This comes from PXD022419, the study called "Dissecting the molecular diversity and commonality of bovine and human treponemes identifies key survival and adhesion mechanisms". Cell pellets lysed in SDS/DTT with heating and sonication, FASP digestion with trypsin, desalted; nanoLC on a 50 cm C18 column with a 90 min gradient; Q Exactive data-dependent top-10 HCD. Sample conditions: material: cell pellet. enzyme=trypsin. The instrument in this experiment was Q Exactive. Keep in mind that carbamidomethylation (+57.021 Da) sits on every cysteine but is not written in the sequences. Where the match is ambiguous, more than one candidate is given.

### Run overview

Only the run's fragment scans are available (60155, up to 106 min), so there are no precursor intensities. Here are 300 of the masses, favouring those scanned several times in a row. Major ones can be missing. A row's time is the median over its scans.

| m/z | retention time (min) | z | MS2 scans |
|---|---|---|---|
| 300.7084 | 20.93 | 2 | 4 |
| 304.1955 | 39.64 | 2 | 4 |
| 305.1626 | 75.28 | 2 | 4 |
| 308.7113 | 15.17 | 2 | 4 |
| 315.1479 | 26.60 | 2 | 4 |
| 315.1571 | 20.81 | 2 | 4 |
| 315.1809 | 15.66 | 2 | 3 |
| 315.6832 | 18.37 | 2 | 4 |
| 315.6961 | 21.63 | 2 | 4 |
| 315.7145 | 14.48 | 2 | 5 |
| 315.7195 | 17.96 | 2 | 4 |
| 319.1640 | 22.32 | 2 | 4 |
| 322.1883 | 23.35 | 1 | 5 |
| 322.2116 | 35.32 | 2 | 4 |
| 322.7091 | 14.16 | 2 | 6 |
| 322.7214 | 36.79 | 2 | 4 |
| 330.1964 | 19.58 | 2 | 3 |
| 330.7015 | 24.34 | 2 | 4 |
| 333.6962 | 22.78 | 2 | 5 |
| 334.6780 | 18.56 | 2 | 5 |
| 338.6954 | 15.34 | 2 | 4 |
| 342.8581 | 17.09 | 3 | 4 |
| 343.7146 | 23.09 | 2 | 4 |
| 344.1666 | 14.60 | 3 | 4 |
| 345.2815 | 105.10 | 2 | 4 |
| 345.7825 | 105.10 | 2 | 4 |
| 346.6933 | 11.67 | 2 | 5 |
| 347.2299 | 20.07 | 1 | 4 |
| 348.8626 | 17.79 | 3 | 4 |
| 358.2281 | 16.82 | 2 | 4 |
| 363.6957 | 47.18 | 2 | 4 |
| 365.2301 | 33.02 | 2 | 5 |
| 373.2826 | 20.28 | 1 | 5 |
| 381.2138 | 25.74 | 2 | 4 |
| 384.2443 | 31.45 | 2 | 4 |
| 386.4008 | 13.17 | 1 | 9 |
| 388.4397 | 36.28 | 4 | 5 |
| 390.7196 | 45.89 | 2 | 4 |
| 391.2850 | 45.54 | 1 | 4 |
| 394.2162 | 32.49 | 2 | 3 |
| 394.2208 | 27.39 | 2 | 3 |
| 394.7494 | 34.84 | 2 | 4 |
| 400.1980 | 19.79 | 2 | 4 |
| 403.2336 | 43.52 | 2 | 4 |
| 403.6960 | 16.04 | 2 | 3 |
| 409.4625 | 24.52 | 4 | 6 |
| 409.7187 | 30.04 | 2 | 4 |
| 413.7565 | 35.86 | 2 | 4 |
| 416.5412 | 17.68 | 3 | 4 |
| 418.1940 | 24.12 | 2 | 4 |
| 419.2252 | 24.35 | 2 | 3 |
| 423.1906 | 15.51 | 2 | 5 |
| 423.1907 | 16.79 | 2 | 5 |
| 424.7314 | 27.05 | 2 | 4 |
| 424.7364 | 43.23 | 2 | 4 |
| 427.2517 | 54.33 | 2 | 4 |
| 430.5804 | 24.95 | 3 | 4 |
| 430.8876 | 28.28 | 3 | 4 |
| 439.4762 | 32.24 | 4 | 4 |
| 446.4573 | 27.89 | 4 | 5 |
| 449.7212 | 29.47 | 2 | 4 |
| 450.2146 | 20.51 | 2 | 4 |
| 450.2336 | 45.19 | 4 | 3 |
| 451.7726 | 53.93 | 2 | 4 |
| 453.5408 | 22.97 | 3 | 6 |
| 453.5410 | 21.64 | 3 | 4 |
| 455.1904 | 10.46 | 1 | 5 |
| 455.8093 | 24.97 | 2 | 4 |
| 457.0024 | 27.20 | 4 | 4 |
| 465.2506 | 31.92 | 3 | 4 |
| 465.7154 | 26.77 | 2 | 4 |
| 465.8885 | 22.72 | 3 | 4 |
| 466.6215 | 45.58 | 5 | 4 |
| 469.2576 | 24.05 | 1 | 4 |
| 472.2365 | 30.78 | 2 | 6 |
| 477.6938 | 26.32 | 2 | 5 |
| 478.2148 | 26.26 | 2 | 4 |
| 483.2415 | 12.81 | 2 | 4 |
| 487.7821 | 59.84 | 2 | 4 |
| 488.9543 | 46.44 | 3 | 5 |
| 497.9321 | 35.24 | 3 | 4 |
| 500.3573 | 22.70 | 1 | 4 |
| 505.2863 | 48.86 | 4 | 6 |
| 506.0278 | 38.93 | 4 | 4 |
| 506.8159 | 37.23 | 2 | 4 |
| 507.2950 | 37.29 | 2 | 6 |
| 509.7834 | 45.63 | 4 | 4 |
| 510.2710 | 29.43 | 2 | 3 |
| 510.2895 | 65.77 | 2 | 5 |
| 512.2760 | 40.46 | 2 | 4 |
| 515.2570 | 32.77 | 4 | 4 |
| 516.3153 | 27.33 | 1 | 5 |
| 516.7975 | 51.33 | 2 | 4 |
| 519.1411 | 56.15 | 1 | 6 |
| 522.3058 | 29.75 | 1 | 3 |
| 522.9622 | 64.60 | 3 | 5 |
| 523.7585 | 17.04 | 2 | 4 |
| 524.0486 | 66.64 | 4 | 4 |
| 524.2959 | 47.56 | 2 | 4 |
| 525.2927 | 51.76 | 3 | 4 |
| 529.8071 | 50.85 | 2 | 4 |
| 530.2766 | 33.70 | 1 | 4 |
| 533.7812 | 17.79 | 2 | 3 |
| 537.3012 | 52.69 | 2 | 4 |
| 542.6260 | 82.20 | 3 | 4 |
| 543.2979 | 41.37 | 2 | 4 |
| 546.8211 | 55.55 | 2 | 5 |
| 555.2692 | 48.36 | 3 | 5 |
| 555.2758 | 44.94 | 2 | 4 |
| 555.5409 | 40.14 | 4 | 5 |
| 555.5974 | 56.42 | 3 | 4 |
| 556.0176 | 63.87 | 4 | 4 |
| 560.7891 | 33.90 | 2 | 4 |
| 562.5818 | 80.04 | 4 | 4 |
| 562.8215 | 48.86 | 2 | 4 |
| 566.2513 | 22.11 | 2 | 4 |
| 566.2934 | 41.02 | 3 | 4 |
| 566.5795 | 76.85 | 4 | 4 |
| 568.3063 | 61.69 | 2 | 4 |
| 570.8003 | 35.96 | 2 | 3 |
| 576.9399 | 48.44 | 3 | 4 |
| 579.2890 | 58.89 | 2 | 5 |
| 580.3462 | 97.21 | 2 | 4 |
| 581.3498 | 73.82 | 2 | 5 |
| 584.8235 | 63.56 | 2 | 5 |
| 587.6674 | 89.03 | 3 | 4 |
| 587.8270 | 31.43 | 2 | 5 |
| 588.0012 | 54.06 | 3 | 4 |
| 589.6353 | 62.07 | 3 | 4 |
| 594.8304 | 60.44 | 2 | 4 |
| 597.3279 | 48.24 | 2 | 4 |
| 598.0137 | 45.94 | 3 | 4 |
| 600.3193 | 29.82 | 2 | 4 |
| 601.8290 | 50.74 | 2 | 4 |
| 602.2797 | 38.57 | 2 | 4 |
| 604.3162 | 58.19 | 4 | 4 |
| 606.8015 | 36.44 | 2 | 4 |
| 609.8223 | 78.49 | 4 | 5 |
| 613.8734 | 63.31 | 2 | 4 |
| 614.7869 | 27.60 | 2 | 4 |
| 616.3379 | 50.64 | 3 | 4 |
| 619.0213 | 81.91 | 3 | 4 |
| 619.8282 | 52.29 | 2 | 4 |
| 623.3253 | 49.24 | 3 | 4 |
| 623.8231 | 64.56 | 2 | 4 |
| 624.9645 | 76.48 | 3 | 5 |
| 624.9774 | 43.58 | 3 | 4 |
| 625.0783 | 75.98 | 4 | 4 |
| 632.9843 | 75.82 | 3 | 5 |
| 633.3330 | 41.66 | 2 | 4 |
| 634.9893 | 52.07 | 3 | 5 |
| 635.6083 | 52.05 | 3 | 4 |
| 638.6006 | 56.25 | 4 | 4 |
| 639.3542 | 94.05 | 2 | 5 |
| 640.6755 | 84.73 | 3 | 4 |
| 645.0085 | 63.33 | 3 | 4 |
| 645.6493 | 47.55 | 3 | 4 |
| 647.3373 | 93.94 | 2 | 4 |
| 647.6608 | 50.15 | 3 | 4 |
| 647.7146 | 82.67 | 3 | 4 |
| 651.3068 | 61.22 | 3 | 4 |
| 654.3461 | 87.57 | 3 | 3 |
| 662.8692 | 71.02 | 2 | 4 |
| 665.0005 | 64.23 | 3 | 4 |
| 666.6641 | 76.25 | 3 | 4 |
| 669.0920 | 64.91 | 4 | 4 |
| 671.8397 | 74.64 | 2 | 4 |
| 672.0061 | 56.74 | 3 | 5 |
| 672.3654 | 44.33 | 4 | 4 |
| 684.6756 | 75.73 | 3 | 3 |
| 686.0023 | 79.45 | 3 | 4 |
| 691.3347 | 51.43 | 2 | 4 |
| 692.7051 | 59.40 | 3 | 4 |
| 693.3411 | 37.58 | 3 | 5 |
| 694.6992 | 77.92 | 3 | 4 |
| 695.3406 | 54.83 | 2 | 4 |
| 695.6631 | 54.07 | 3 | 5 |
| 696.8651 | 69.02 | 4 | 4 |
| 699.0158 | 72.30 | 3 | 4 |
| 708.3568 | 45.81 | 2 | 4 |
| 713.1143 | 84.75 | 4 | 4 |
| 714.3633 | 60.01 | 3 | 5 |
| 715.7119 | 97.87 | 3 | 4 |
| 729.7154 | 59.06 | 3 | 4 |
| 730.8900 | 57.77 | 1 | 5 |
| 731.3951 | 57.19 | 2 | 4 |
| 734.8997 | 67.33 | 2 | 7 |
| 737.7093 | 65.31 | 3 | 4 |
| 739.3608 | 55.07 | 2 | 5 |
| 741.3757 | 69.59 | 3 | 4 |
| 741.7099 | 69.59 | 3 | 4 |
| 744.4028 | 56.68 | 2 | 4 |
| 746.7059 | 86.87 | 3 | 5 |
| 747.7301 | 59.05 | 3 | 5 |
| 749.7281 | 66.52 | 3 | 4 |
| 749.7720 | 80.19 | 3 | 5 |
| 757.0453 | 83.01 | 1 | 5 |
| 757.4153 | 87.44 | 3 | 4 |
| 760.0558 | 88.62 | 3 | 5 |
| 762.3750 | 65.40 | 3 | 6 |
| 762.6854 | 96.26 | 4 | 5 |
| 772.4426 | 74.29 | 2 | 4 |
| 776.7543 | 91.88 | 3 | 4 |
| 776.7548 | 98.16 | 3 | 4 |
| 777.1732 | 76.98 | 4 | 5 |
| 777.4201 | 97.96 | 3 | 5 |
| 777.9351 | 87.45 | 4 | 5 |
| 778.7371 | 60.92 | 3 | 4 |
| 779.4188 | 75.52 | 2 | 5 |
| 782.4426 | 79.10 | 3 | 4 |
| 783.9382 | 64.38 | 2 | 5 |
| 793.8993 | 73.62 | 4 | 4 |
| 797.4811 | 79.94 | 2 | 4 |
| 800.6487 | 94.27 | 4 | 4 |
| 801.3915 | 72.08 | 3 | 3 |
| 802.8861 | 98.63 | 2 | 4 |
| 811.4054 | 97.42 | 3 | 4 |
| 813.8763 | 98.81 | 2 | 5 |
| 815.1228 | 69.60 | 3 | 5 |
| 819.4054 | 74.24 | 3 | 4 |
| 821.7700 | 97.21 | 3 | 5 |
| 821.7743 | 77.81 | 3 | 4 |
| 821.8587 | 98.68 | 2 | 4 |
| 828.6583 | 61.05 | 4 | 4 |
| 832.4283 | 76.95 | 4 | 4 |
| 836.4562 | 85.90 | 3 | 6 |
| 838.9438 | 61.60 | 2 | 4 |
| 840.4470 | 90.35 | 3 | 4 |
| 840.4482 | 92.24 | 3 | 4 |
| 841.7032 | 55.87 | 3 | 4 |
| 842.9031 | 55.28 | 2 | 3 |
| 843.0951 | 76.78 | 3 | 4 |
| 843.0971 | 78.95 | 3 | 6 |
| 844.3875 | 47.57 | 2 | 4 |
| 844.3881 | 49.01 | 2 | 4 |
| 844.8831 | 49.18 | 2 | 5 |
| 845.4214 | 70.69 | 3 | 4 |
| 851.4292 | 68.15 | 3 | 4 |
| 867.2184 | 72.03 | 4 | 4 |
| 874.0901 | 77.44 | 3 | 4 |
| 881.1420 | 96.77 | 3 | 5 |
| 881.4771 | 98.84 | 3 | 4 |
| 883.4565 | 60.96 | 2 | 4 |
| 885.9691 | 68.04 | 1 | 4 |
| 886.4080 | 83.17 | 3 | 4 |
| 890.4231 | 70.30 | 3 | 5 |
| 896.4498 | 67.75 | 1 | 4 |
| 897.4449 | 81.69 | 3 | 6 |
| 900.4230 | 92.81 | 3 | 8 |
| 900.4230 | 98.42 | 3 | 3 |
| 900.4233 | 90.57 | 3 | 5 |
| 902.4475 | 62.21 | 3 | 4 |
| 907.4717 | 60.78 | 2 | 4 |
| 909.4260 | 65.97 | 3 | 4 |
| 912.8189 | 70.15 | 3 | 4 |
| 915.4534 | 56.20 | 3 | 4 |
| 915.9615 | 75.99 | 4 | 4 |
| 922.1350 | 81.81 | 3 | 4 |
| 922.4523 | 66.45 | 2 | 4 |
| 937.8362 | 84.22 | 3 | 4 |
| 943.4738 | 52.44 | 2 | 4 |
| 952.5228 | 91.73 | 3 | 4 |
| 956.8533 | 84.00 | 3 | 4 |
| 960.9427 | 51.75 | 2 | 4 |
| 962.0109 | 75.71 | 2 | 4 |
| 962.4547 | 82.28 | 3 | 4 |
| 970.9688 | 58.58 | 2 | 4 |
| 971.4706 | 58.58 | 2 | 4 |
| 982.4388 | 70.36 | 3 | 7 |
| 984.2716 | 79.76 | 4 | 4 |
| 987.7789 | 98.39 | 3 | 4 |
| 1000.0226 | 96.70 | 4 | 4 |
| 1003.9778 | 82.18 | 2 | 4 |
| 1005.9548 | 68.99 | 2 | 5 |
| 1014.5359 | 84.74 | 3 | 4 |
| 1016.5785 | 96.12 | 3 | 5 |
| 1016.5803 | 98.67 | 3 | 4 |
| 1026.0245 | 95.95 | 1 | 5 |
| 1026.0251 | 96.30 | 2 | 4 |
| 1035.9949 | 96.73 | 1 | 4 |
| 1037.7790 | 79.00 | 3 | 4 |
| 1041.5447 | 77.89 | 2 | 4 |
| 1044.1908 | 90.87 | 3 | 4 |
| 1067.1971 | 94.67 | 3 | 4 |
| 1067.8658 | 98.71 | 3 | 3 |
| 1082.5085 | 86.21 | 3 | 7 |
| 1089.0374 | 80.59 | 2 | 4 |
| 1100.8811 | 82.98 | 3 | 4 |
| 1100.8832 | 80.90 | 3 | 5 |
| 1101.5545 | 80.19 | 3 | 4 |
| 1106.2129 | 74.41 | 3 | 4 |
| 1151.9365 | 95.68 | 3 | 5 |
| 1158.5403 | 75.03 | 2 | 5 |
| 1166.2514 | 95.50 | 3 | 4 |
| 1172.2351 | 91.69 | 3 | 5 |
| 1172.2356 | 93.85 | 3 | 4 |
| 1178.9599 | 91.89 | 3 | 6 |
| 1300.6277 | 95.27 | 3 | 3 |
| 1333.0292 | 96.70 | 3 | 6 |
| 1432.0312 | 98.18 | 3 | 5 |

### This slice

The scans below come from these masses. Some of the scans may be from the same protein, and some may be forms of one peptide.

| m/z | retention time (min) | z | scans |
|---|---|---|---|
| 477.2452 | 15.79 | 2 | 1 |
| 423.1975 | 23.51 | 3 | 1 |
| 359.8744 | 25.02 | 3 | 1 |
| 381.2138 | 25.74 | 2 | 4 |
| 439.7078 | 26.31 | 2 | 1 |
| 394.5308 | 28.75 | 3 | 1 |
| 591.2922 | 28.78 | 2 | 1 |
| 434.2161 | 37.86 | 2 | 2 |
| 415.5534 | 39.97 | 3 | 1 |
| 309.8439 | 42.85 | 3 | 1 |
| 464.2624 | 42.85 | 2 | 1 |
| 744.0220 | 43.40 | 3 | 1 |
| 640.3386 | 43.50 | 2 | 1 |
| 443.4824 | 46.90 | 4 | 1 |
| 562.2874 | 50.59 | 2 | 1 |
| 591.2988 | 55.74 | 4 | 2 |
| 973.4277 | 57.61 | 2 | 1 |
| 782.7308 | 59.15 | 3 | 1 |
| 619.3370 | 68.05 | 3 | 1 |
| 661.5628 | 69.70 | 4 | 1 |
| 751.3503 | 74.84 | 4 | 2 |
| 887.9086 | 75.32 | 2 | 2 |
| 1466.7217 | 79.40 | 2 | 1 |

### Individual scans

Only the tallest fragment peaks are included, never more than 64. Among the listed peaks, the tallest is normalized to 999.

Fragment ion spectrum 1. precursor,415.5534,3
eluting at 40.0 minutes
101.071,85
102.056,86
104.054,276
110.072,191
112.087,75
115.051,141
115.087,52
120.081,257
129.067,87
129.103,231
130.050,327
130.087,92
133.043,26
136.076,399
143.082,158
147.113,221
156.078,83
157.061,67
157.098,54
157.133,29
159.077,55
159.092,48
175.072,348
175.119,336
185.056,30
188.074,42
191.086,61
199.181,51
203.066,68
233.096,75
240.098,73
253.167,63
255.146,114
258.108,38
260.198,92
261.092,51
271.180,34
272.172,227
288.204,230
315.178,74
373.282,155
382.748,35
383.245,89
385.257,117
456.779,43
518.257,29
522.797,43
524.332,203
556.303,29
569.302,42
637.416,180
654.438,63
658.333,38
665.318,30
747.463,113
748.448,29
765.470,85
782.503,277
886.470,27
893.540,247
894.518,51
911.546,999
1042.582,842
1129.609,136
Suggested sequence: DSMEQIRIPR (near certain, 99%)
What each peak is:
m/z 101.07: immonium Q
m/z 102.06: immonium E
m/z 104.05: immonium M
m/z 112.09: immonium R-NH3
m/z 175.07: a2+
m/z 175.12: y1+
m/z 185.06: b2-H2O+
m/z 203.07: b2+
m/z 233.10: int ME-CO
m/z 240.10: int EQ-H2O
m/z 255.15: y2-NH3+
m/z 258.11: int EQ
m/z 261.09: int ME
m/z 271.18: y4++
m/z 272.17: y2+
m/z 383.25: y6-NH3++
m/z 385.26: y3+
m/z 524.33: y4-NH3+
m/z 556.30: y9-H2O++
m/z 637.42: y5-NH3+
m/z 654.44: y5+
m/z 765.47: y6-NH3+
m/z 782.50: y6+
m/z 893.54: y7-H2O+
m/z 894.52: y7-NH3+
m/z 911.55: y7+
m/z 1042.58: y8+
m/z 1129.61: y9+

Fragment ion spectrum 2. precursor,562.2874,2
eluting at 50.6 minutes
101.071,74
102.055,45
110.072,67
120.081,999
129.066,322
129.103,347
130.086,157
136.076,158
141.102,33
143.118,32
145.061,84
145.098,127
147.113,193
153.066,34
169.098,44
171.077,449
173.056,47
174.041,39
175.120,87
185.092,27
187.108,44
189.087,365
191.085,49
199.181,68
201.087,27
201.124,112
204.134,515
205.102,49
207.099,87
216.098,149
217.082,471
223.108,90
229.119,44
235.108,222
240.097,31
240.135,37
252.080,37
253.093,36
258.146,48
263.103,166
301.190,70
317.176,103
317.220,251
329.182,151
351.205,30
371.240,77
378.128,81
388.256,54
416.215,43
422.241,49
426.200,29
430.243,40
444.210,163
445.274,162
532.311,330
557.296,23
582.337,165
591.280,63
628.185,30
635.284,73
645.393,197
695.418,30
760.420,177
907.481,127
Suggested sequence: TDFDLSGAIGK (near certain, 99%)
What each peak is:
m/z 101.07: int GA-CO
m/z 120.08: immonium F
m/z 129.07: int GA
m/z 129.10: y1-H2O+
m/z 130.09: y1-NH3+
m/z 145.06: int SG
m/z 147.11: y1+
m/z 187.11: y2-NH3+
m/z 189.09: a2+
m/z 201.12: int LS
m/z 204.13: y2+
m/z 216.10: int SGA
m/z 217.08: b2+
m/z 229.12: int DL
m/z 235.11: int DF-CO
m/z 258.15: y6-NH3++
m/z 263.10: int DF
m/z 317.22: y3+
m/z 329.18: int LSGA
m/z 378.13: int DFD
m/z 388.26: y4+
m/z 445.27: y5+
m/z 532.31: y6+
m/z 645.39: y7+
m/z 760.42: y8+
m/z 907.48: y9+

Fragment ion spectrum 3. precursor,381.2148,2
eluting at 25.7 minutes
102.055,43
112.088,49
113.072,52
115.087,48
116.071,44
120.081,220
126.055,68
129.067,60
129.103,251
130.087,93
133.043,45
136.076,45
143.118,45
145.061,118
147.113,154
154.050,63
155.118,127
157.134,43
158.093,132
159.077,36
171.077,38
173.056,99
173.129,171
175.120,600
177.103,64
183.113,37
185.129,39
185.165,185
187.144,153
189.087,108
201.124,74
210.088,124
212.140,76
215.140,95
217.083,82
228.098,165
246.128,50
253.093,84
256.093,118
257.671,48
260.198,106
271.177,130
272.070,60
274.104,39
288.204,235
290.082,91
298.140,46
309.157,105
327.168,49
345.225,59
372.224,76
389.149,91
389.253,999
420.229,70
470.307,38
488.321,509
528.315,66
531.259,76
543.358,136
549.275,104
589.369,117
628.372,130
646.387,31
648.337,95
Suggested sequence: DGTVTLR (very likely, 90%)
What each peak is:
m/z 112.09: immonium R-NH3
m/z 145.06: a2+
m/z 158.09: y1-NH3+
m/z 159.08: int GT
m/z 173.06: b2+
m/z 173.13: int TV-CO
m/z 175.12: y1+
m/z 183.11: int TV-H2O
m/z 187.14: int TL-CO
m/z 201.12: int TV
m/z 215.14: int TL
m/z 256.09: b3-H2O+
m/z 271.18: y2-NH3+
m/z 274.10: b3+
m/z 288.20: y2+
m/z 372.22: y3-NH3+
m/z 389.25: y3+
m/z 470.31: y4-H2O+
m/z 488.32: y4+
m/z 589.37: y5+
m/z 646.39: y6+

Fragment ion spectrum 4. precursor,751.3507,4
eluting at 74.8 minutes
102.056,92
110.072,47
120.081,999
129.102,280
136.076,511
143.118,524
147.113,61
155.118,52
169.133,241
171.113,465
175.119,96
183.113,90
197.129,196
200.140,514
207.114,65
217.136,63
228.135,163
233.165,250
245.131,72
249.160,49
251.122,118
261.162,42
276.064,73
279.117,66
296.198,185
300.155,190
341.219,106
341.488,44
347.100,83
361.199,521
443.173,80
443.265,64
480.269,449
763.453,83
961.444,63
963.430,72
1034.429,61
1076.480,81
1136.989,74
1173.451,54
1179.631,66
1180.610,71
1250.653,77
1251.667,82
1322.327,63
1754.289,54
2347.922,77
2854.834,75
Suggested sequence: NLLMFICDAYEEEKVADKGNADDWR (very likely, 90%)
What each peak is:
m/z 102.06: immonium E
m/z 120.08: immonium F
m/z 136.08: immonium Y
m/z 175.12: y1+
m/z 200.14: a2+
m/z 228.14: b2+
m/z 341.22: b3+
m/z 347.10: int CDA
m/z 361.20: y2+
m/z 961.44: y8+
m/z 1076.48: y9+

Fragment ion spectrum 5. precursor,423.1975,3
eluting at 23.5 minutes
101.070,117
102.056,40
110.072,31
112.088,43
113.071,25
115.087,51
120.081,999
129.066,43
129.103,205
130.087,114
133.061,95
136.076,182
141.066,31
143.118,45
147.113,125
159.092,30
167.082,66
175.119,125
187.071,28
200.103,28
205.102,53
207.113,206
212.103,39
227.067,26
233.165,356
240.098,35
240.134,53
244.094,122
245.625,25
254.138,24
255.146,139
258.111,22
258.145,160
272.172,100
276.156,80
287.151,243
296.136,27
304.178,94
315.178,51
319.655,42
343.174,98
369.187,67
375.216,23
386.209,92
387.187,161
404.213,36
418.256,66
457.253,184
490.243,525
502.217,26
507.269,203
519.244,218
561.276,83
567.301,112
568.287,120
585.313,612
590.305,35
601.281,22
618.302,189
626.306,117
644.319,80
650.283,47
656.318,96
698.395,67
Suggested sequence: FRADQMDQEK (near certain, 99%)
What each peak is:
m/z 102.06: immonium E
m/z 112.09: immonium R-NH3
m/z 120.08: immonium F
m/z 129.10: y1-H2O+
m/z 130.09: y1-NH3+
m/z 147.11: y1+
m/z 187.07: int AD
m/z 240.10: int QE-H2O
m/z 244.09: int DQ
m/z 245.63: b4++
m/z 258.11: int QE
m/z 258.15: y2-H2O+
m/z 276.16: y2+
m/z 287.15: b2-NH3+
m/z 304.18: b2+
m/z 343.17: int RAD
m/z 375.22: b3+
m/z 386.21: y3-H2O+
m/z 387.19: y3-NH3+
m/z 404.21: y3+
m/z 490.24: b4+
m/z 502.22: y4-NH3+
m/z 519.24: y4+
m/z 590.31: a5+
m/z 601.28: b5-NH3+
m/z 618.30: b5+
m/z 650.28: y5+

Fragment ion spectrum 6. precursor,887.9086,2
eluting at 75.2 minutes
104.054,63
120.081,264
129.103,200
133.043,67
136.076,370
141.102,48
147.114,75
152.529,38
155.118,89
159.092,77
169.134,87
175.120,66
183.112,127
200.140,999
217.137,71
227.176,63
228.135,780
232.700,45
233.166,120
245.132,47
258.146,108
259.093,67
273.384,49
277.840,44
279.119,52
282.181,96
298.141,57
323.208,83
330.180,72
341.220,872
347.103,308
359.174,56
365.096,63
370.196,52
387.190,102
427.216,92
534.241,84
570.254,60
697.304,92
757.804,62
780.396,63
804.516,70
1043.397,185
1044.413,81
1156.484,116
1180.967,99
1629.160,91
Suggested sequence: NLLMFICDAYEEEK (near certain, 99%)
What each peak is:
m/z 104.05: immonium M
m/z 120.08: immonium F
m/z 129.10: y1-H2O+
m/z 133.04: immonium C(cam)
m/z 136.08: immonium Y
m/z 147.11: y1+
m/z 200.14: a2+
m/z 217.14: int LM-CO
m/z 227.18: int LL
m/z 228.14: b2+
m/z 245.13: int LM
m/z 258.15: y2-H2O+
m/z 259.09: int EE
m/z 279.12: int MF
m/z 323.21: b3-H2O+
m/z 341.22: b3+
m/z 347.10: int CDA
m/z 387.19: y3-H2O+
m/z 534.24: y4+
m/z 697.30: y5+
m/z 1043.40: y8+
m/z 1156.48: y9+

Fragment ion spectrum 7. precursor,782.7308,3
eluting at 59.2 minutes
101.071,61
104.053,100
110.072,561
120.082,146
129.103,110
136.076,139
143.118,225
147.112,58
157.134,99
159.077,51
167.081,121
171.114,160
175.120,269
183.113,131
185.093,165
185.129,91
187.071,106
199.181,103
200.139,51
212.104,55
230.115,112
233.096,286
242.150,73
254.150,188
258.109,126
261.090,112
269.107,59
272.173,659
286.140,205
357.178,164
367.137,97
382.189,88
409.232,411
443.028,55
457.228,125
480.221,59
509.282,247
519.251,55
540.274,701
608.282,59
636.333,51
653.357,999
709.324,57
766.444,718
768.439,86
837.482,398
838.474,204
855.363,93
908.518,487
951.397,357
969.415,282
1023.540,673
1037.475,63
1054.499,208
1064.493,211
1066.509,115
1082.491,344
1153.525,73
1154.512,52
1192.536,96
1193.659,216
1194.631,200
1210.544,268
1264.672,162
Suggested sequence: EMTQLHDNIAGLDAAILMHPR (near certain, 99%)
What each peak is:
m/z 101.07: immonium Q
m/z 104.05: immonium M
m/z 110.07: immonium H
m/z 143.12: int GL-CO
m/z 157.13: int IA-CO
m/z 159.08: int DA-CO
m/z 171.11: int GL
m/z 175.12: y1+
m/z 185.13: int IA
m/z 187.07: int DA
m/z 212.10: int TQ-H2O
m/z 230.12: int TQ
m/z 233.10: a2+
m/z 242.15: int QL
m/z 258.11: int DAA
m/z 261.09: b2+
m/z 269.11: int MH
m/z 272.17: y2+
m/z 286.14: int GLD
m/z 357.18: int AGLD
m/z 367.14: int HDN
m/z 382.19: int LMH
m/z 409.23: y3+
m/z 480.22: int LHDN
m/z 540.27: y4+
m/z 636.33: y5-NH3+
m/z 653.36: y5+
m/z 766.44: y6+
m/z 837.48: y7+
m/z 855.36: b7+
m/z 908.52: y8+
m/z 951.40: b8-H2O+
m/z 969.42: b8+
m/z 1023.54: y9+
m/z 1054.50: a9+
m/z 1064.49: b9-H2O+
m/z 1082.49: b9+
m/z 1153.53: b10+
m/z 1192.54: b11-H2O+
m/z 1193.66: y11+
m/z 1210.54: b11+
m/z 1264.67: y12+

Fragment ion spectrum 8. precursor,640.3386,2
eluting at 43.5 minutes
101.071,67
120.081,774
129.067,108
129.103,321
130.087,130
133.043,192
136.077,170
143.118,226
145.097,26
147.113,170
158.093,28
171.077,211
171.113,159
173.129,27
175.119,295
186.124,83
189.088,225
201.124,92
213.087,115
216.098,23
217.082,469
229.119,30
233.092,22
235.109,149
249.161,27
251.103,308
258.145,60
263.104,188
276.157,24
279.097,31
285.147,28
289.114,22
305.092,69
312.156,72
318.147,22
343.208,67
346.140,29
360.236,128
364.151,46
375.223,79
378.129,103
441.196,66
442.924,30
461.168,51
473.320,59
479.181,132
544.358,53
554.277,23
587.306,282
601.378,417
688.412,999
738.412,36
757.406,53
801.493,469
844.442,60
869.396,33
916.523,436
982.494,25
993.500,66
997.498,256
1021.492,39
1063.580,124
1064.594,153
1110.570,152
Compared with scan 2, the neutral mass is about 156.10 Da heavier. Recurring here: scan 2's b2+. Moved by the same mass: scan 2's y2+ to 360.24 (y3+ here), y3+ to 473.32 (y4+ here), y4+ to 544.36 (y5+ here), y5+ to 601.38 (y6+ here), y6+ to 688.41 (y7+ here).
Suggested sequence: TDFDLSGAIGKR (near certain, 99%)
What each peak is:
m/z 101.07: int GA-CO
m/z 120.08: immonium F
m/z 129.07: int GA
m/z 143.12: int IG-CO
m/z 158.09: y1-NH3+
m/z 171.11: int IG
m/z 173.13: int LS-CO
m/z 175.12: y1+
m/z 186.12: int GK
m/z 189.09: a2+
m/z 201.12: int LS
m/z 216.10: int SGA
m/z 217.08: b2+
m/z 229.12: int DL
m/z 235.11: int DF-CO
m/z 258.15: int LSG
m/z 263.10: int DF
m/z 343.21: y3-NH3+
m/z 346.14: b3-H2O+
m/z 360.24: y3+
m/z 364.15: b3+
m/z 378.13: int DFD
m/z 461.17: b4-H2O+
m/z 473.32: y4+
m/z 479.18: b4+
m/z 544.36: y5+
m/z 601.38: y6+
m/z 688.41: y7+
m/z 801.49: y8+
m/z 916.52: y9+

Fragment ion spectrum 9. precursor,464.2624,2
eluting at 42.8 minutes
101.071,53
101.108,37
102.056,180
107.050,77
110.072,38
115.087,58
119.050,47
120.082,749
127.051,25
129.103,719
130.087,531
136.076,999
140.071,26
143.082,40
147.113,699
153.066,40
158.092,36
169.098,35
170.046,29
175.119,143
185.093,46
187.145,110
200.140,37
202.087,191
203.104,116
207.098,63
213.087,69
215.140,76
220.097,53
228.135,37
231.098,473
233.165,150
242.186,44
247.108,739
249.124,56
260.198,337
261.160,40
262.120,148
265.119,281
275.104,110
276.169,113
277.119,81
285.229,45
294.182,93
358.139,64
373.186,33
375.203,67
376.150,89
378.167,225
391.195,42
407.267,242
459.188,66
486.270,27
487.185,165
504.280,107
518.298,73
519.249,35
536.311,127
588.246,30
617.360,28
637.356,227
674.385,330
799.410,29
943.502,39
Suggested sequence: KFNLMFK (near certain, 98%)
What each peak is:
m/z 101.11: a1+
m/z 120.08: immonium F
m/z 129.10: y1-H2O+
m/z 130.09: y1-NH3+
m/z 147.11: y1+
m/z 276.17: b2+
m/z 294.18: y2+
m/z 373.19: b3-NH3+
m/z 375.20: int FNL
m/z 486.27: b4-NH3+
m/z 799.41: y6+

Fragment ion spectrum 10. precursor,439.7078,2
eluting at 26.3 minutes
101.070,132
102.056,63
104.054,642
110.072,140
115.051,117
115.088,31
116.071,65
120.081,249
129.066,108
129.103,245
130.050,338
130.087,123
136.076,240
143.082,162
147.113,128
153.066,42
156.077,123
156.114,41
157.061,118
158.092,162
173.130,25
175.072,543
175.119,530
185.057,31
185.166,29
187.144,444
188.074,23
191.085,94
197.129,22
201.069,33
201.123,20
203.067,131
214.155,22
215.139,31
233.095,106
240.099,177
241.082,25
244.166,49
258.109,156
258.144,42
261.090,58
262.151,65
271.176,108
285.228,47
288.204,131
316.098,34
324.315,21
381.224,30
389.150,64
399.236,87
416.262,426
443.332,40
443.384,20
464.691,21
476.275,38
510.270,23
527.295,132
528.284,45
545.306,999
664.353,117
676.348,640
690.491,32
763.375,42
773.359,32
Relative to scan 1, the neutral mass is about 366.24 Da lighter. The peaks in common include that scan's b2+ and y1+. Shifted by that mass: that scan's y5+ to 288.20 (y2+ here), y6+ to 416.26 (y3+ here), y7+ to 545.31 (y4+ here), y8+ to 676.35 (y5+ here), y9+ to 763.38 (y6+ here).
Suggested sequence: DSMEQIR (near certain, 99%)
What each peak is:
m/z 101.07: immonium Q
m/z 102.06: immonium E
m/z 104.05: immonium M
m/z 158.09: y1-NH3+
m/z 175.07: a2+
m/z 175.12: y1+
m/z 185.06: b2-H2O+
m/z 203.07: b2+
m/z 233.10: int ME-CO
m/z 240.10: int EQ-H2O
m/z 258.11: int EQ
m/z 261.09: int ME
m/z 271.18: y2-NH3+
m/z 288.20: y2+
m/z 316.10: b3-H2O+
m/z 389.15: int MEQ
m/z 399.24: y3-NH3+
m/z 416.26: y3+
m/z 527.30: y4-H2O+
m/z 528.28: y4-NH3+
m/z 545.31: y4+
m/z 676.35: y5+
m/z 763.38: y6+

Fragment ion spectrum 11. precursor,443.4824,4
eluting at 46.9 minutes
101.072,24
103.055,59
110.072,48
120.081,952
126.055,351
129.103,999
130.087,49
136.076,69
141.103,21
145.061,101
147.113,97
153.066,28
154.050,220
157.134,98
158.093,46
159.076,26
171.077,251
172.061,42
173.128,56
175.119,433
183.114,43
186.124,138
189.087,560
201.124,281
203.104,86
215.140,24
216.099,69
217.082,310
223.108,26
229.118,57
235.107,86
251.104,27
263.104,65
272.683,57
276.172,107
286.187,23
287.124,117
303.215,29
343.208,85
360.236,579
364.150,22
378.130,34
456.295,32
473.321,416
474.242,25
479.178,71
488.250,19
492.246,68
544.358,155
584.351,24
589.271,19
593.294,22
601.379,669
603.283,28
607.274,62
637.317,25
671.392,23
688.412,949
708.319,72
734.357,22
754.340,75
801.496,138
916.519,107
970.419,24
Relative to scan 8, the neutral mass is about 491.24 Da heavier. Recurring here: that scan's y1+, y3+, y4+, y5+, y6+, y7+, y8+ and y9+. Moved by the same mass: that scan's b2+ to 708.32 (b6+ here), b4+ to 970.42 (b8+ here).
Suggested sequence: SEFKTDFDLSGAIGKR (near certain, 99%)
What each peak is:
m/z 120.08: immonium F
m/z 145.06: int SG
m/z 158.09: y1-NH3+
m/z 173.13: int LS-CO
m/z 175.12: y1+
m/z 183.11: int LS-H2O
m/z 186.12: int GK
m/z 189.09: a2+
m/z 201.12: int LS
m/z 216.10: int SGA
m/z 217.08: b2+
m/z 229.12: int DL
m/z 235.11: int DF-CO
m/z 263.10: int DF
m/z 272.68: y5++
m/z 276.17: int FK
m/z 286.19: y2-NH3+
m/z 303.22: y2+
m/z 343.21: y3-NH3+
m/z 360.24: y3+
m/z 364.15: b3+
m/z 378.13: int DFD
m/z 456.30: y4-NH3+
m/z 473.32: y4+
m/z 479.18: int TDFD
m/z 492.25: b4+
m/z 544.36: y5+
m/z 584.35: y6-NH3+
m/z 593.29: b5+
m/z 601.38: y6+
m/z 688.41: y7+
m/z 708.32: b6+
m/z 801.50: y8+
m/z 916.52: y9+
m/z 970.42: b8+

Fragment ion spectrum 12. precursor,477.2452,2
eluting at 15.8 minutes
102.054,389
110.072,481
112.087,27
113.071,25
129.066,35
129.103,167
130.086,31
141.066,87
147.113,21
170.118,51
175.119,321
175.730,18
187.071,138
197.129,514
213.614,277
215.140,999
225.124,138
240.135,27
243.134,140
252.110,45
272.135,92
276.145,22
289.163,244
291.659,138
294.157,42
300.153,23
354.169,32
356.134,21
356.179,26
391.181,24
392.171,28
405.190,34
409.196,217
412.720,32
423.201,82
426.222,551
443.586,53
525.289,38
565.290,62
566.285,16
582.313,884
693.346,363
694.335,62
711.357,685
Suggested sequence: ELEGVHNR (near certain, 99%)
What each peak is:
m/z 102.05: a1+
m/z 110.07: immonium H
m/z 112.09: immonium R-NH3
m/z 175.12: y1+
m/z 187.07: int EG
m/z 215.14: a2+
m/z 225.12: b2-H2O+
m/z 243.13: b2+
m/z 252.11: int HN
m/z 272.14: y2-NH3+
m/z 289.16: y2+
m/z 291.66: y5++
m/z 294.16: int GVH
m/z 354.17: b3-H2O+
m/z 356.18: y6++
m/z 409.20: y3-NH3+
m/z 412.72: y7++
m/z 423.20: int EGVH
m/z 426.22: y3+
m/z 525.29: y4+
m/z 565.29: y5-NH3+
m/z 582.31: y5+
m/z 693.35: y6-H2O+
m/z 694.34: y6-NH3+
m/z 711.36: y6+

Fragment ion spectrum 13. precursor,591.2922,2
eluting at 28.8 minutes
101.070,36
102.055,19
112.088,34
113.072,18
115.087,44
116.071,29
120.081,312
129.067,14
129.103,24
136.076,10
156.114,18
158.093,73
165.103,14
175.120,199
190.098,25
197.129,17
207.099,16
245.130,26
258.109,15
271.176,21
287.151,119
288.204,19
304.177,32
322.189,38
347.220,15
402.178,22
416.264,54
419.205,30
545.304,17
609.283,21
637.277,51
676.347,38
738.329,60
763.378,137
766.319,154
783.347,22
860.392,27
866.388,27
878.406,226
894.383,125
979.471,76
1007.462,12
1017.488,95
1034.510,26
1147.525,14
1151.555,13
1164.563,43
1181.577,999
Compared with scan 10, this peptide measures about 303.17 Da heavier. The peaks in common include scan 10's y1+, y2+, y3+, y4+, y5+ and y6+.
Suggested sequence: FRDSMEQIR (near certain, 99%)
What each peak is:
m/z 101.07: immonium Q
m/z 102.06: immonium E
m/z 112.09: immonium R-NH3
m/z 120.08: immonium F
m/z 158.09: y1-NH3+
m/z 175.12: y1+
m/z 258.11: int EQ
m/z 271.18: y2-NH3+
m/z 287.15: b2-NH3+
m/z 288.20: y2+
m/z 304.18: b2+
m/z 402.18: b3-NH3+
m/z 416.26: y3+
m/z 419.21: b3+
m/z 545.30: y4+
m/z 609.28: a5+
m/z 637.28: b5+
m/z 676.35: y5+
m/z 738.33: a6+
m/z 763.38: y6+
m/z 766.32: b6+
m/z 860.39: y7-H2O+
m/z 866.39: a7+
m/z 878.41: y7+
m/z 894.38: b7+
m/z 979.47: a8+
m/z 1007.46: b8+
m/z 1017.49: y8-NH3+
m/z 1034.51: y8+
m/z 1181.58: prec+

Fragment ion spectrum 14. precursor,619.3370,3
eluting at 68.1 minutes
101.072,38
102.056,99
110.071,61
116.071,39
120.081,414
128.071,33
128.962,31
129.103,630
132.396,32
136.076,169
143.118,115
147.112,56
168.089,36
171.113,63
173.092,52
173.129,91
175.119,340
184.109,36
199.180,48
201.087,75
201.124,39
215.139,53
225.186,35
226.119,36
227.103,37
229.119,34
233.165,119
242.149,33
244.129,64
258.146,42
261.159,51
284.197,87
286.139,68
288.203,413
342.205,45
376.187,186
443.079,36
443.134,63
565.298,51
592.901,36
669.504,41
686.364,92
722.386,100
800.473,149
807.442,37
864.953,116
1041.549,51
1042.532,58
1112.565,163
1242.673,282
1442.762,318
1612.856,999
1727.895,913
Suggested sequence: KDGLAELAEEIRNELR (near certain, 99%)
What each peak is:
m/z 102.06: immonium E
m/z 143.12: int GL-CO
m/z 171.11: int GL
m/z 173.09: int AE-CO
m/z 175.12: y1+
m/z 201.09: int AE
m/z 226.12: b2-H2O+
m/z 227.10: b2-NH3+
m/z 242.15: int GLA
m/z 244.13: b2+
m/z 286.14: int DGL
m/z 288.20: y2+
m/z 565.30: y9++
m/z 686.36: y11++
m/z 800.47: y6+
m/z 1112.57: y9-NH3+
m/z 1242.67: y10+
m/z 1442.76: y12+
m/z 1612.86: y14+
m/z 1727.90: y15+

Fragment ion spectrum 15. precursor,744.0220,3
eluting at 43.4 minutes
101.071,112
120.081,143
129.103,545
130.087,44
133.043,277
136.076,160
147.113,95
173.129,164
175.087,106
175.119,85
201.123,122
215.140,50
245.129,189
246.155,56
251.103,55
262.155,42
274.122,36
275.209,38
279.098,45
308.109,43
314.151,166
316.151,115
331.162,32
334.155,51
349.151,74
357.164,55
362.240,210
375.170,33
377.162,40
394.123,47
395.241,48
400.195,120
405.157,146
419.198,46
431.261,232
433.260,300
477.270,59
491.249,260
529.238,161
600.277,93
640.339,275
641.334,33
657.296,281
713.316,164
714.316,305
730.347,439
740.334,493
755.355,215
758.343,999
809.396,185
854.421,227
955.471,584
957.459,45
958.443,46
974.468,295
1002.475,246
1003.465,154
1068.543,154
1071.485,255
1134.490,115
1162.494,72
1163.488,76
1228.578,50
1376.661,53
Suggested sequence: RQDEAGTPFCITVDYDSKK (near certain, 99%)
What each peak is:
m/z 101.07: immonium Q
m/z 120.08: immonium F
m/z 129.10: y1-H2O+
m/z 130.09: y1-NH3+
m/z 133.04: immonium C(cam)
m/z 136.08: immonium Y
m/z 147.11: y1+
m/z 173.13: int TV-CO
m/z 201.12: int TV
m/z 215.14: int IT
m/z 245.13: int PF
m/z 251.10: int DY-CO
m/z 274.12: int CI
m/z 275.21: y2+
m/z 279.10: int DY
m/z 308.11: int FC
m/z 316.15: int TVD
m/z 331.16: int DSK
m/z 362.24: y3+
m/z 375.17: int CIT
m/z 394.12: int DYD
m/z 400.20: b3+
m/z 405.16: int PFC
m/z 419.20: b8-H2O++
m/z 477.27: y4+
m/z 529.24: b4+
m/z 600.28: b5+
m/z 640.34: y5+
m/z 657.30: b6+
m/z 730.35: a7+
m/z 740.33: b7-H2O+
m/z 755.36: y6+
m/z 758.34: b7+
m/z 854.42: y7+
m/z 955.47: y8+
m/z 974.47: a9+
m/z 1002.48: b9+
m/z 1068.54: y9+
m/z 1162.49: b10+
m/z 1163.49: b10+ isotope
m/z 1228.58: y10+

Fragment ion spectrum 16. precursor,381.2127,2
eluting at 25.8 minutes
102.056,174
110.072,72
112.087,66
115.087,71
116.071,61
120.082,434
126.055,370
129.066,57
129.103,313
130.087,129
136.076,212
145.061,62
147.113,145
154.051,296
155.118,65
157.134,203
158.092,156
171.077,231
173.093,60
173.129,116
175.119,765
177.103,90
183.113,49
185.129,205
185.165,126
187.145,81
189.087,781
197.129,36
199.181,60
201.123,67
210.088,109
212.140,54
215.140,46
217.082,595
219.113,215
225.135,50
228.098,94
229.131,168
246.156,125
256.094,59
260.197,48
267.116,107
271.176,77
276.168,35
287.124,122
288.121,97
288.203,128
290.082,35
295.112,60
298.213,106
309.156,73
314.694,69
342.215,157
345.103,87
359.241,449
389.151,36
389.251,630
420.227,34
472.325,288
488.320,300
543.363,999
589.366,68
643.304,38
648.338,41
Same precursor as scan 3 and at about the same time. Recurring here: scan 3's y1+, y2+, y3+, y4+ and y5+.
Suggested sequence: DGTVTLR (very likely, 95%)
What each peak is:
m/z 112.09: immonium R-NH3
m/z 145.06: a2+
m/z 158.09: y1-NH3+
m/z 175.12: y1+
m/z 256.09: b3-H2O+
m/z 271.18: y2-NH3+
m/z 288.20: y2+
m/z 314.69: y6-H2O++
m/z 389.25: y3+
m/z 488.32: y4+
m/z 589.37: y5+

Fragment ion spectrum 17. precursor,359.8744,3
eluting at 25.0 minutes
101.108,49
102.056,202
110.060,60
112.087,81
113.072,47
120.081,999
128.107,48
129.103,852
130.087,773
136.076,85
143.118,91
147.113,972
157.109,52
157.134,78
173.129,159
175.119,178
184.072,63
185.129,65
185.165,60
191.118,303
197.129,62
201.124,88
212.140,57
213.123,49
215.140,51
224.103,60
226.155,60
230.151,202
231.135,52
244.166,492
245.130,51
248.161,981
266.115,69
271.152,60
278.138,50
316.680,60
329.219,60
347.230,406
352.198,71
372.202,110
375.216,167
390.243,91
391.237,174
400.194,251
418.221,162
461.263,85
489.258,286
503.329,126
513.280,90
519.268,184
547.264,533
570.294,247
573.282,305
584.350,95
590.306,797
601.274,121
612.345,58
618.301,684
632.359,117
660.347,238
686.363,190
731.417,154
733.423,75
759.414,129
Suggested sequence: AFRNEIVTK (near certain, 99%)
What each peak is:
m/z 101.11: immonium K
m/z 102.06: immonium E
m/z 112.09: immonium R-NH3
m/z 120.08: immonium F
m/z 129.10: y1-H2O+
m/z 130.09: y1-NH3+
m/z 147.11: y1+
m/z 173.13: int VT-CO
m/z 191.12: a2+
m/z 201.12: int VT
m/z 230.15: y2-H2O+
m/z 231.14: y2-NH3+
m/z 245.13: b4++
m/z 248.16: y2+
m/z 271.15: int RN
m/z 329.22: y3-H2O+
m/z 347.23: y3+
m/z 375.22: b3+
m/z 400.19: int RNE
m/z 418.22: int FRN
m/z 461.26: a4+
m/z 489.26: b4+
m/z 513.28: int RNEI
m/z 547.26: int FRNE
m/z 590.31: a5+
m/z 601.27: b5-NH3+
m/z 618.30: b5+

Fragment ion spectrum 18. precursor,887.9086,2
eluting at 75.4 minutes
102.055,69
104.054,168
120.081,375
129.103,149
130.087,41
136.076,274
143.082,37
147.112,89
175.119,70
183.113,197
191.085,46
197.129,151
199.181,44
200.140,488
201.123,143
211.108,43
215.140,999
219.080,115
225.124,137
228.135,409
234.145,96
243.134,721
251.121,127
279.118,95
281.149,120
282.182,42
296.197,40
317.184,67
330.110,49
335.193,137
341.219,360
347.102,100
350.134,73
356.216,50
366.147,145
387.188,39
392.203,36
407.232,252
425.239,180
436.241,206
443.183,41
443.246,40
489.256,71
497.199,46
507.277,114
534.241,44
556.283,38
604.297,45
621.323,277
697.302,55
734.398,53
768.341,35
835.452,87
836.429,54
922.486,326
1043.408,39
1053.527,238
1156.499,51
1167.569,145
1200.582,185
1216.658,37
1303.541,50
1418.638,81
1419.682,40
Same precursor as scan 6 and at about the same time. Recurring here: scan 6's b2+, b3+, y1+, y4+, y5+, y8+ and y9+.
Suggested sequence: NLLMFICDAYEEEK (near certain, 99%)
What each peak is:
m/z 102.06: immonium E
m/z 104.05: immonium M
m/z 120.08: immonium F
m/z 129.10: y1-H2O+
m/z 130.09: y1-NH3+
m/z 136.08: immonium Y
m/z 147.11: y1+
m/z 200.14: a2+
m/z 211.11: b2-NH3+
m/z 228.14: b2+
m/z 341.22: b3+
m/z 347.10: int CDA
m/z 350.13: int DAY
m/z 387.19: y3-H2O+
m/z 392.20: int LMF
m/z 534.24: y4+
m/z 697.30: y5+
m/z 768.34: y6+
m/z 1043.41: y8+
m/z 1156.50: y9+
m/z 1303.54: y10+
Probable second peptide in the scan: ELISMFMSTINATTSK (2+, m/z 887.45): y2+ 234.15, b2+ 243.13, y3+ 335.19, b3+ 356.22, y4+ 436.24, y5+ 507.28, y6+ 621.32, y8+ 835.45, y9+ 922.49, y10+ 1053.53

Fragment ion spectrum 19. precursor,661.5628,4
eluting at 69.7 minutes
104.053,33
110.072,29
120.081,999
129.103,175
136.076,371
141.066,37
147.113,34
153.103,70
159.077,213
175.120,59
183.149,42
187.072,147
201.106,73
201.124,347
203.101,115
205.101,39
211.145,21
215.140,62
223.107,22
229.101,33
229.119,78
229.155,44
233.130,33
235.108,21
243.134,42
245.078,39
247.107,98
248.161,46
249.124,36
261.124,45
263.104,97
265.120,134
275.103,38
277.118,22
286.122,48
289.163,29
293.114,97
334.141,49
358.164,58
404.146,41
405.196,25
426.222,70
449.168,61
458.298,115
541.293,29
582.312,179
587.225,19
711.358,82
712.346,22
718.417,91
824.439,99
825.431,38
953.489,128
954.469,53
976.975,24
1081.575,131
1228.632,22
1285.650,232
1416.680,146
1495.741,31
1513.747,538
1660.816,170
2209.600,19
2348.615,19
Against scan 12, this peptide measures about 1689.75 Da heavier. Recurring here: scan 12's y1+, y2+, y3+, y5+ and y6+.
Suggested sequence: DAFDIEYEFPMGFKELEGVHNR (near certain, 99%)
What each peak is:
m/z 104.05: immonium M
m/z 110.07: immonium H
m/z 120.08: immonium F
m/z 136.08: immonium Y
m/z 159.08: a2+
m/z 175.12: y1+
m/z 187.07: b2+
m/z 201.11: int PM-CO
m/z 201.12: int DI-CO
m/z 205.10: y3-NH3++
m/z 215.14: int IE-CO
m/z 229.10: int PM
m/z 229.12: int DI
m/z 235.11: int FD-CO
m/z 243.13: int IE
m/z 249.12: int EF-CO
m/z 263.10: int FD
m/z 265.12: int EY-CO
m/z 275.10: int EY-H2O
m/z 277.12: int EF
m/z 286.12: int PMG
m/z 289.16: y2+
m/z 293.11: int EY
m/z 334.14: b3+
m/z 358.16: int DIE
m/z 426.22: y3+
m/z 449.17: b4+
m/z 541.29: y9++
m/z 582.31: y5+
m/z 711.36: y6+
m/z 824.44: y7+
m/z 953.49: y8+
m/z 976.98: y16++
m/z 1081.58: y9+
m/z 1228.63: y10+
m/z 1495.74: y13-H2O+
m/z 1513.75: y13+
m/z 1660.82: y14+

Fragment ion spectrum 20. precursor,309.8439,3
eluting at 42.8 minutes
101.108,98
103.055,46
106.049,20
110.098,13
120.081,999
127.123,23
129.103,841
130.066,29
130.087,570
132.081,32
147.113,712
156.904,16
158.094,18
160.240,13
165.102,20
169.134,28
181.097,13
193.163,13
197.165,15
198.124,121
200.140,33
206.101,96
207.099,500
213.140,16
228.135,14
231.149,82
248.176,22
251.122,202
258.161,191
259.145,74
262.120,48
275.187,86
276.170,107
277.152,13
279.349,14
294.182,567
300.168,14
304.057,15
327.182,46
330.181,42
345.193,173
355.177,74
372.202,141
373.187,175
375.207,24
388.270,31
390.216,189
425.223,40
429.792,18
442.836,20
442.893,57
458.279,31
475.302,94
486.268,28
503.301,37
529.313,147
The same neutral mass as scan 9, at another charge and at about the same time. Recurring here: scan 9's b2+, y1+ and y2+.
Suggested sequence: KFNLMFK (near certain, 99%)
What each peak is:
m/z 101.11: a1+
m/z 120.08: immonium F
m/z 129.10: y1-H2O+
m/z 130.09: y1-NH3+
m/z 147.11: y1+
m/z 200.14: int NL-CO
m/z 228.14: int NL
m/z 248.18: a2+
m/z 258.16: b2-H2O+
m/z 259.15: b2-NH3+
m/z 262.12: int FN
m/z 276.17: b2+
m/z 277.15: y2-NH3+
m/z 294.18: y2+
m/z 372.20: b3-H2O+
m/z 373.19: b3-NH3+
m/z 375.21: int FNL
m/z 390.22: b3+
m/z 425.22: y3+
m/z 475.30: a4+
m/z 486.27: b4-NH3+
m/z 503.30: b4+

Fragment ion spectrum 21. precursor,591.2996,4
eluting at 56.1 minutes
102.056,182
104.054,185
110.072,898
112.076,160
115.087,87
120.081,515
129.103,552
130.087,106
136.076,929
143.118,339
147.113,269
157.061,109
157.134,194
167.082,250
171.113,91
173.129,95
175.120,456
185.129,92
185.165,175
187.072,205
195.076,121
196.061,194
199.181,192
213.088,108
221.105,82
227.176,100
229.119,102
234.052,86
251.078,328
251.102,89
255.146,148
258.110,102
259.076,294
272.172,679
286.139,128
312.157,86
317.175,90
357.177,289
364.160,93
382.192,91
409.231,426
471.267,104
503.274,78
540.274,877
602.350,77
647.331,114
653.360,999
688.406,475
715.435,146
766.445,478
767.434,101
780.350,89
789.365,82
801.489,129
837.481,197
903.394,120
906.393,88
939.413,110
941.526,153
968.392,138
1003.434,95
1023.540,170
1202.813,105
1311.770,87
Against scan 7, this peptide measures about 16.00 Da heavier. Shared peaks include that scan's y1+, y2+, y3+, y4+, y5+, y6+, y7+ and y9+.
Suggested sequence: EM(ox)TQLHDNIAGLDAAILMHPR (very likely, 90%)
What each peak is:
m/z 102.06: a1+
m/z 104.05: immonium M
m/z 110.07: immonium H
m/z 143.12: int GL-CO
m/z 157.13: int IA-CO
m/z 171.11: int GL
m/z 175.12: y1+
m/z 185.13: int IA
m/z 187.07: int DA
m/z 199.18: int IL-CO
m/z 213.09: b2-CH4SO+
m/z 227.18: int IL
m/z 229.12: int LD
m/z 255.15: y2-NH3+
m/z 258.11: int DAA
m/z 259.08: b2-H2O+
m/z 272.17: y2+
m/z 286.14: int GLD
m/z 357.18: int AGLD
m/z 382.19: int LMH
m/z 409.23: y3+
m/z 503.27: y9-H2O++
m/z 540.27: y4+
m/z 653.36: y5+
m/z 766.45: y6+
m/z 837.48: y7+
m/z 968.39: b8-NH3+
m/z 1023.54: y9+

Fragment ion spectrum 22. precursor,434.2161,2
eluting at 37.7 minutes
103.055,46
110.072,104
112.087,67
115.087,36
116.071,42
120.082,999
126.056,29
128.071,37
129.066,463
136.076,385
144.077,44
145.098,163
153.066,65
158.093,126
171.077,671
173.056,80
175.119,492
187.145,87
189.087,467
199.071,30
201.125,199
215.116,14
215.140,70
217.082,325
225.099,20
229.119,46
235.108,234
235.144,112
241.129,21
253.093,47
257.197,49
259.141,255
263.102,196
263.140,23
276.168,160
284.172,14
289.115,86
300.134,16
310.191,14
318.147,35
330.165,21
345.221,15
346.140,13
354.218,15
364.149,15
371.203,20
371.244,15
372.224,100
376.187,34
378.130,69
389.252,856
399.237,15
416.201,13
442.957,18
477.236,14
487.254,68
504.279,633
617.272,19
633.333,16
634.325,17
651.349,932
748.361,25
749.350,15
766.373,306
Suggested sequence: TDFDLTR (near certain, 99%)
What each peak is:
m/z 112.09: immonium R-NH3
m/z 120.08: immonium F
m/z 158.09: y1-NH3+
m/z 175.12: y1+
m/z 187.15: int LT-CO
m/z 189.09: a2+
m/z 199.07: b2-H2O+
m/z 201.13: int DL-CO
m/z 215.14: int LT
m/z 217.08: b2+
m/z 229.12: int DL
m/z 235.11: int DF-CO
m/z 259.14: y2-NH3+
m/z 263.10: int DF
m/z 276.17: y2+
m/z 330.17: int DLT
m/z 346.14: b3-H2O+
m/z 364.15: b3+
m/z 371.24: y3-H2O+
m/z 372.22: y3-NH3+
m/z 376.19: int FDL
m/z 378.13: int DFD
m/z 389.25: y3+
m/z 477.24: int FDLT
m/z 487.25: y4-NH3+
m/z 504.28: y4+
m/z 633.33: y5-H2O+
m/z 634.33: y5-NH3+
m/z 651.35: y5+
m/z 748.36: y6-H2O+
m/z 749.35: y6-NH3+
m/z 766.37: y6+

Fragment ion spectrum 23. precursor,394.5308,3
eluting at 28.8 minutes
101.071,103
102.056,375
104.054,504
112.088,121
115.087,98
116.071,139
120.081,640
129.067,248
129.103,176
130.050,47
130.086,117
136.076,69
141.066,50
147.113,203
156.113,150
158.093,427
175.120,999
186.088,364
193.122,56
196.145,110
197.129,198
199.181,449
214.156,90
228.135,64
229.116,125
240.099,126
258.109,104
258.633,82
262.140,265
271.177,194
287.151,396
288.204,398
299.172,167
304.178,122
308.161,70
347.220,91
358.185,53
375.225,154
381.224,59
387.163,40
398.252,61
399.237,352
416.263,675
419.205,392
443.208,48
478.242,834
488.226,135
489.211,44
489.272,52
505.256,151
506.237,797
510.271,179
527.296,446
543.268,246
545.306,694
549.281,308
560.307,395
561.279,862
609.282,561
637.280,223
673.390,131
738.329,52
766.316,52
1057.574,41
Same neutral mass as scan 13, in a different charge state and at about the same time. Recurring here: scan 13's b2+, b3+, b5+, b6+, y1+, y2+, y3+ and y4+.
Suggested sequence: FRDSMEQIR (near certain, 99%)
What each peak is:
m/z 101.07: immonium Q
m/z 102.06: immonium E
m/z 104.05: immonium M
m/z 112.09: immonium R-NH3
m/z 120.08: immonium F
m/z 158.09: y1-NH3+
m/z 175.12: y1+
m/z 240.10: int EQ-H2O
m/z 258.11: int EQ
m/z 271.18: y2-NH3+
m/z 287.15: b2-NH3+
m/z 288.20: y2+
m/z 304.18: b2+
m/z 398.25: y3-H2O+
m/z 399.24: y3-NH3+
m/z 416.26: y3+
m/z 419.21: b3+
m/z 478.24: a4+
m/z 488.23: b4-H2O+
m/z 489.21: b4-NH3+
m/z 506.24: b4+
m/z 527.30: y4-H2O+
m/z 545.31: y4+
m/z 609.28: a5+
m/z 637.28: b5+
m/z 738.33: a6+
m/z 766.32: b6+

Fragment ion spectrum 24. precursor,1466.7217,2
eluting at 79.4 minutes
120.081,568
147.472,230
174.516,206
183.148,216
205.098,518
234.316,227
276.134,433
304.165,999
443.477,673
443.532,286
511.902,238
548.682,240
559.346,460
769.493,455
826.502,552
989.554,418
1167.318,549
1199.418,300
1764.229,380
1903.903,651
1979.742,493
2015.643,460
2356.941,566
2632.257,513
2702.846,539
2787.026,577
Suggested sequence: GFVFQSSEIYGGQNGAWDYGPLGIELK (toss-up, 60%); none of these (toss-up, 40%)
What each peak is:
m/z 120.08: immonium F
m/z 205.10: b2+
m/z 304.17: b3+
m/z 559.35: y5+
m/z 769.49: y7+
m/z 826.50: y8+
m/z 989.55: y9+

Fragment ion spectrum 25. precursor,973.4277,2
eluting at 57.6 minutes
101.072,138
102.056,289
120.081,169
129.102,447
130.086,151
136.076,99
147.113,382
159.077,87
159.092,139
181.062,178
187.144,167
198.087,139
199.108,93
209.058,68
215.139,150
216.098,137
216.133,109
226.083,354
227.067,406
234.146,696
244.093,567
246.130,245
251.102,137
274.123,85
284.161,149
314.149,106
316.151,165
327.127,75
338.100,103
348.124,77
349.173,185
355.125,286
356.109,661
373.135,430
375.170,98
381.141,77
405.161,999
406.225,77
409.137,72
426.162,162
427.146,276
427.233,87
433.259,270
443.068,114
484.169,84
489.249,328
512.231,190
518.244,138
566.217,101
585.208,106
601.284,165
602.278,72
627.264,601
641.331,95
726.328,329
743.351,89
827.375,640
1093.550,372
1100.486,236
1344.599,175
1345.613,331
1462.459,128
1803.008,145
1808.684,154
Suggested sequence: QDEAGTPFCITVDYDSK (near certain, 99%)
What each peak is:
m/z 101.07: a1+
m/z 102.06: immonium E
m/z 120.08: immonium F
m/z 129.10: y1-H2O+
m/z 130.09: y1-NH3+
m/z 136.08: immonium Y
m/z 147.11: y1+
m/z 159.08: int GT
m/z 187.14: int IT-CO
m/z 199.11: int TP
m/z 215.14: int IT
m/z 216.10: a2+
m/z 216.13: y2-H2O+
m/z 226.08: b2-H2O+
m/z 227.07: b2-NH3+
m/z 234.15: y2+
m/z 244.09: b2+
m/z 274.12: int CI
m/z 316.15: int TVD
m/z 349.17: y3+
m/z 355.13: b3-H2O+
m/z 356.11: b3-NH3+
m/z 373.14: b3+
m/z 375.17: int CIT
m/z 405.16: int PFC
m/z 426.16: b4-H2O+
m/z 427.15: b4-NH3+
m/z 484.17: b5-NH3+
m/z 512.23: y4+
m/z 518.24: int PFCI
m/z 585.21: b6-NH3+
m/z 627.26: y5+
m/z 726.33: y6+
m/z 827.38: y7+
m/z 1100.49: y9+
m/z 1344.60: y11+

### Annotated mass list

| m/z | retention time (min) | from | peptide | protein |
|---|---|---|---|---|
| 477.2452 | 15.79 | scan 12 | ELEGVHNR | glyQS |
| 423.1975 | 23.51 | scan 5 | FRADQMDQEK | glyQS |
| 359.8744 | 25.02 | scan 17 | AFRNEIVTK | glyQS |
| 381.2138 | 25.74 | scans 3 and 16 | DGTVTLR | glyQS |
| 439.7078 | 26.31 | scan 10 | DSMEQIR | glyQS |
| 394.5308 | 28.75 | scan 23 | FRDSMEQIR | glyQS |
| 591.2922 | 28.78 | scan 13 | FRDSMEQIR | glyQS |
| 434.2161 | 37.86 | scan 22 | TDFDLTR | glyQS |
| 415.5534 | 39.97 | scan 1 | DSMEQIRIPR | glyQS |
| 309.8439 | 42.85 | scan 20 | KFNLMFK | glyQS |
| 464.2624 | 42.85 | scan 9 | KFNLMFK | glyQS |
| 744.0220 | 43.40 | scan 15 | RQDEAGTPFCITVDYDSKK | glyQS |
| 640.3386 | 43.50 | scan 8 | TDFDLSGAIGKR | glyQS |
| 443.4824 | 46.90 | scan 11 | SEFKTDFDLSGAIGKR | glyQS |
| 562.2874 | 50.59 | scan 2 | TDFDLSGAIGK | glyQS |
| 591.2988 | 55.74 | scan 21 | EM(ox)TQLHDNIAGLDAAILMHPR | glyQS |
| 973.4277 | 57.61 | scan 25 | QDEAGTPFCITVDYDSK | glyQS |
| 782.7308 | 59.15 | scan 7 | EMTQLHDNIAGLDAAILMHPR | glyQS |
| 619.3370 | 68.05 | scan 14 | KDGLAELAEEIRNELR | glyQS |
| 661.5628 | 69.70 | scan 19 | DAFDIEYEFPMGFKELEGVHNR | glyQS |
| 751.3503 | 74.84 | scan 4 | NLLMFICDAYEEEKVADKGNADDWR | glyQS |
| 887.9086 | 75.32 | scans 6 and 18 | NLLMFICDAYEEEK | glyQS |
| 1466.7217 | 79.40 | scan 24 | GFVFQSSEIYGGQNGAWDYGPLGIELK (uncertain) | glyQS, if the peptide is right |

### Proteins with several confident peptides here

- Scans 1, 2, 3, 4, 5, 6, 7, 8, 9, 10, 11, 12, 13, 14, 15, 16, 17, 18, 19, 20, 21, 22, 23 and 25: 19 peptides of Glycine--tRNA ligase (glyQS, A0A0B7GZ58, Treponema phagedenis). These scans cover residues 57-77, 102-111, 129-135, 183-191, 255-283, 318-342, 364-395 and 398-435 of its 452 residues. Scan 24 may belong here too.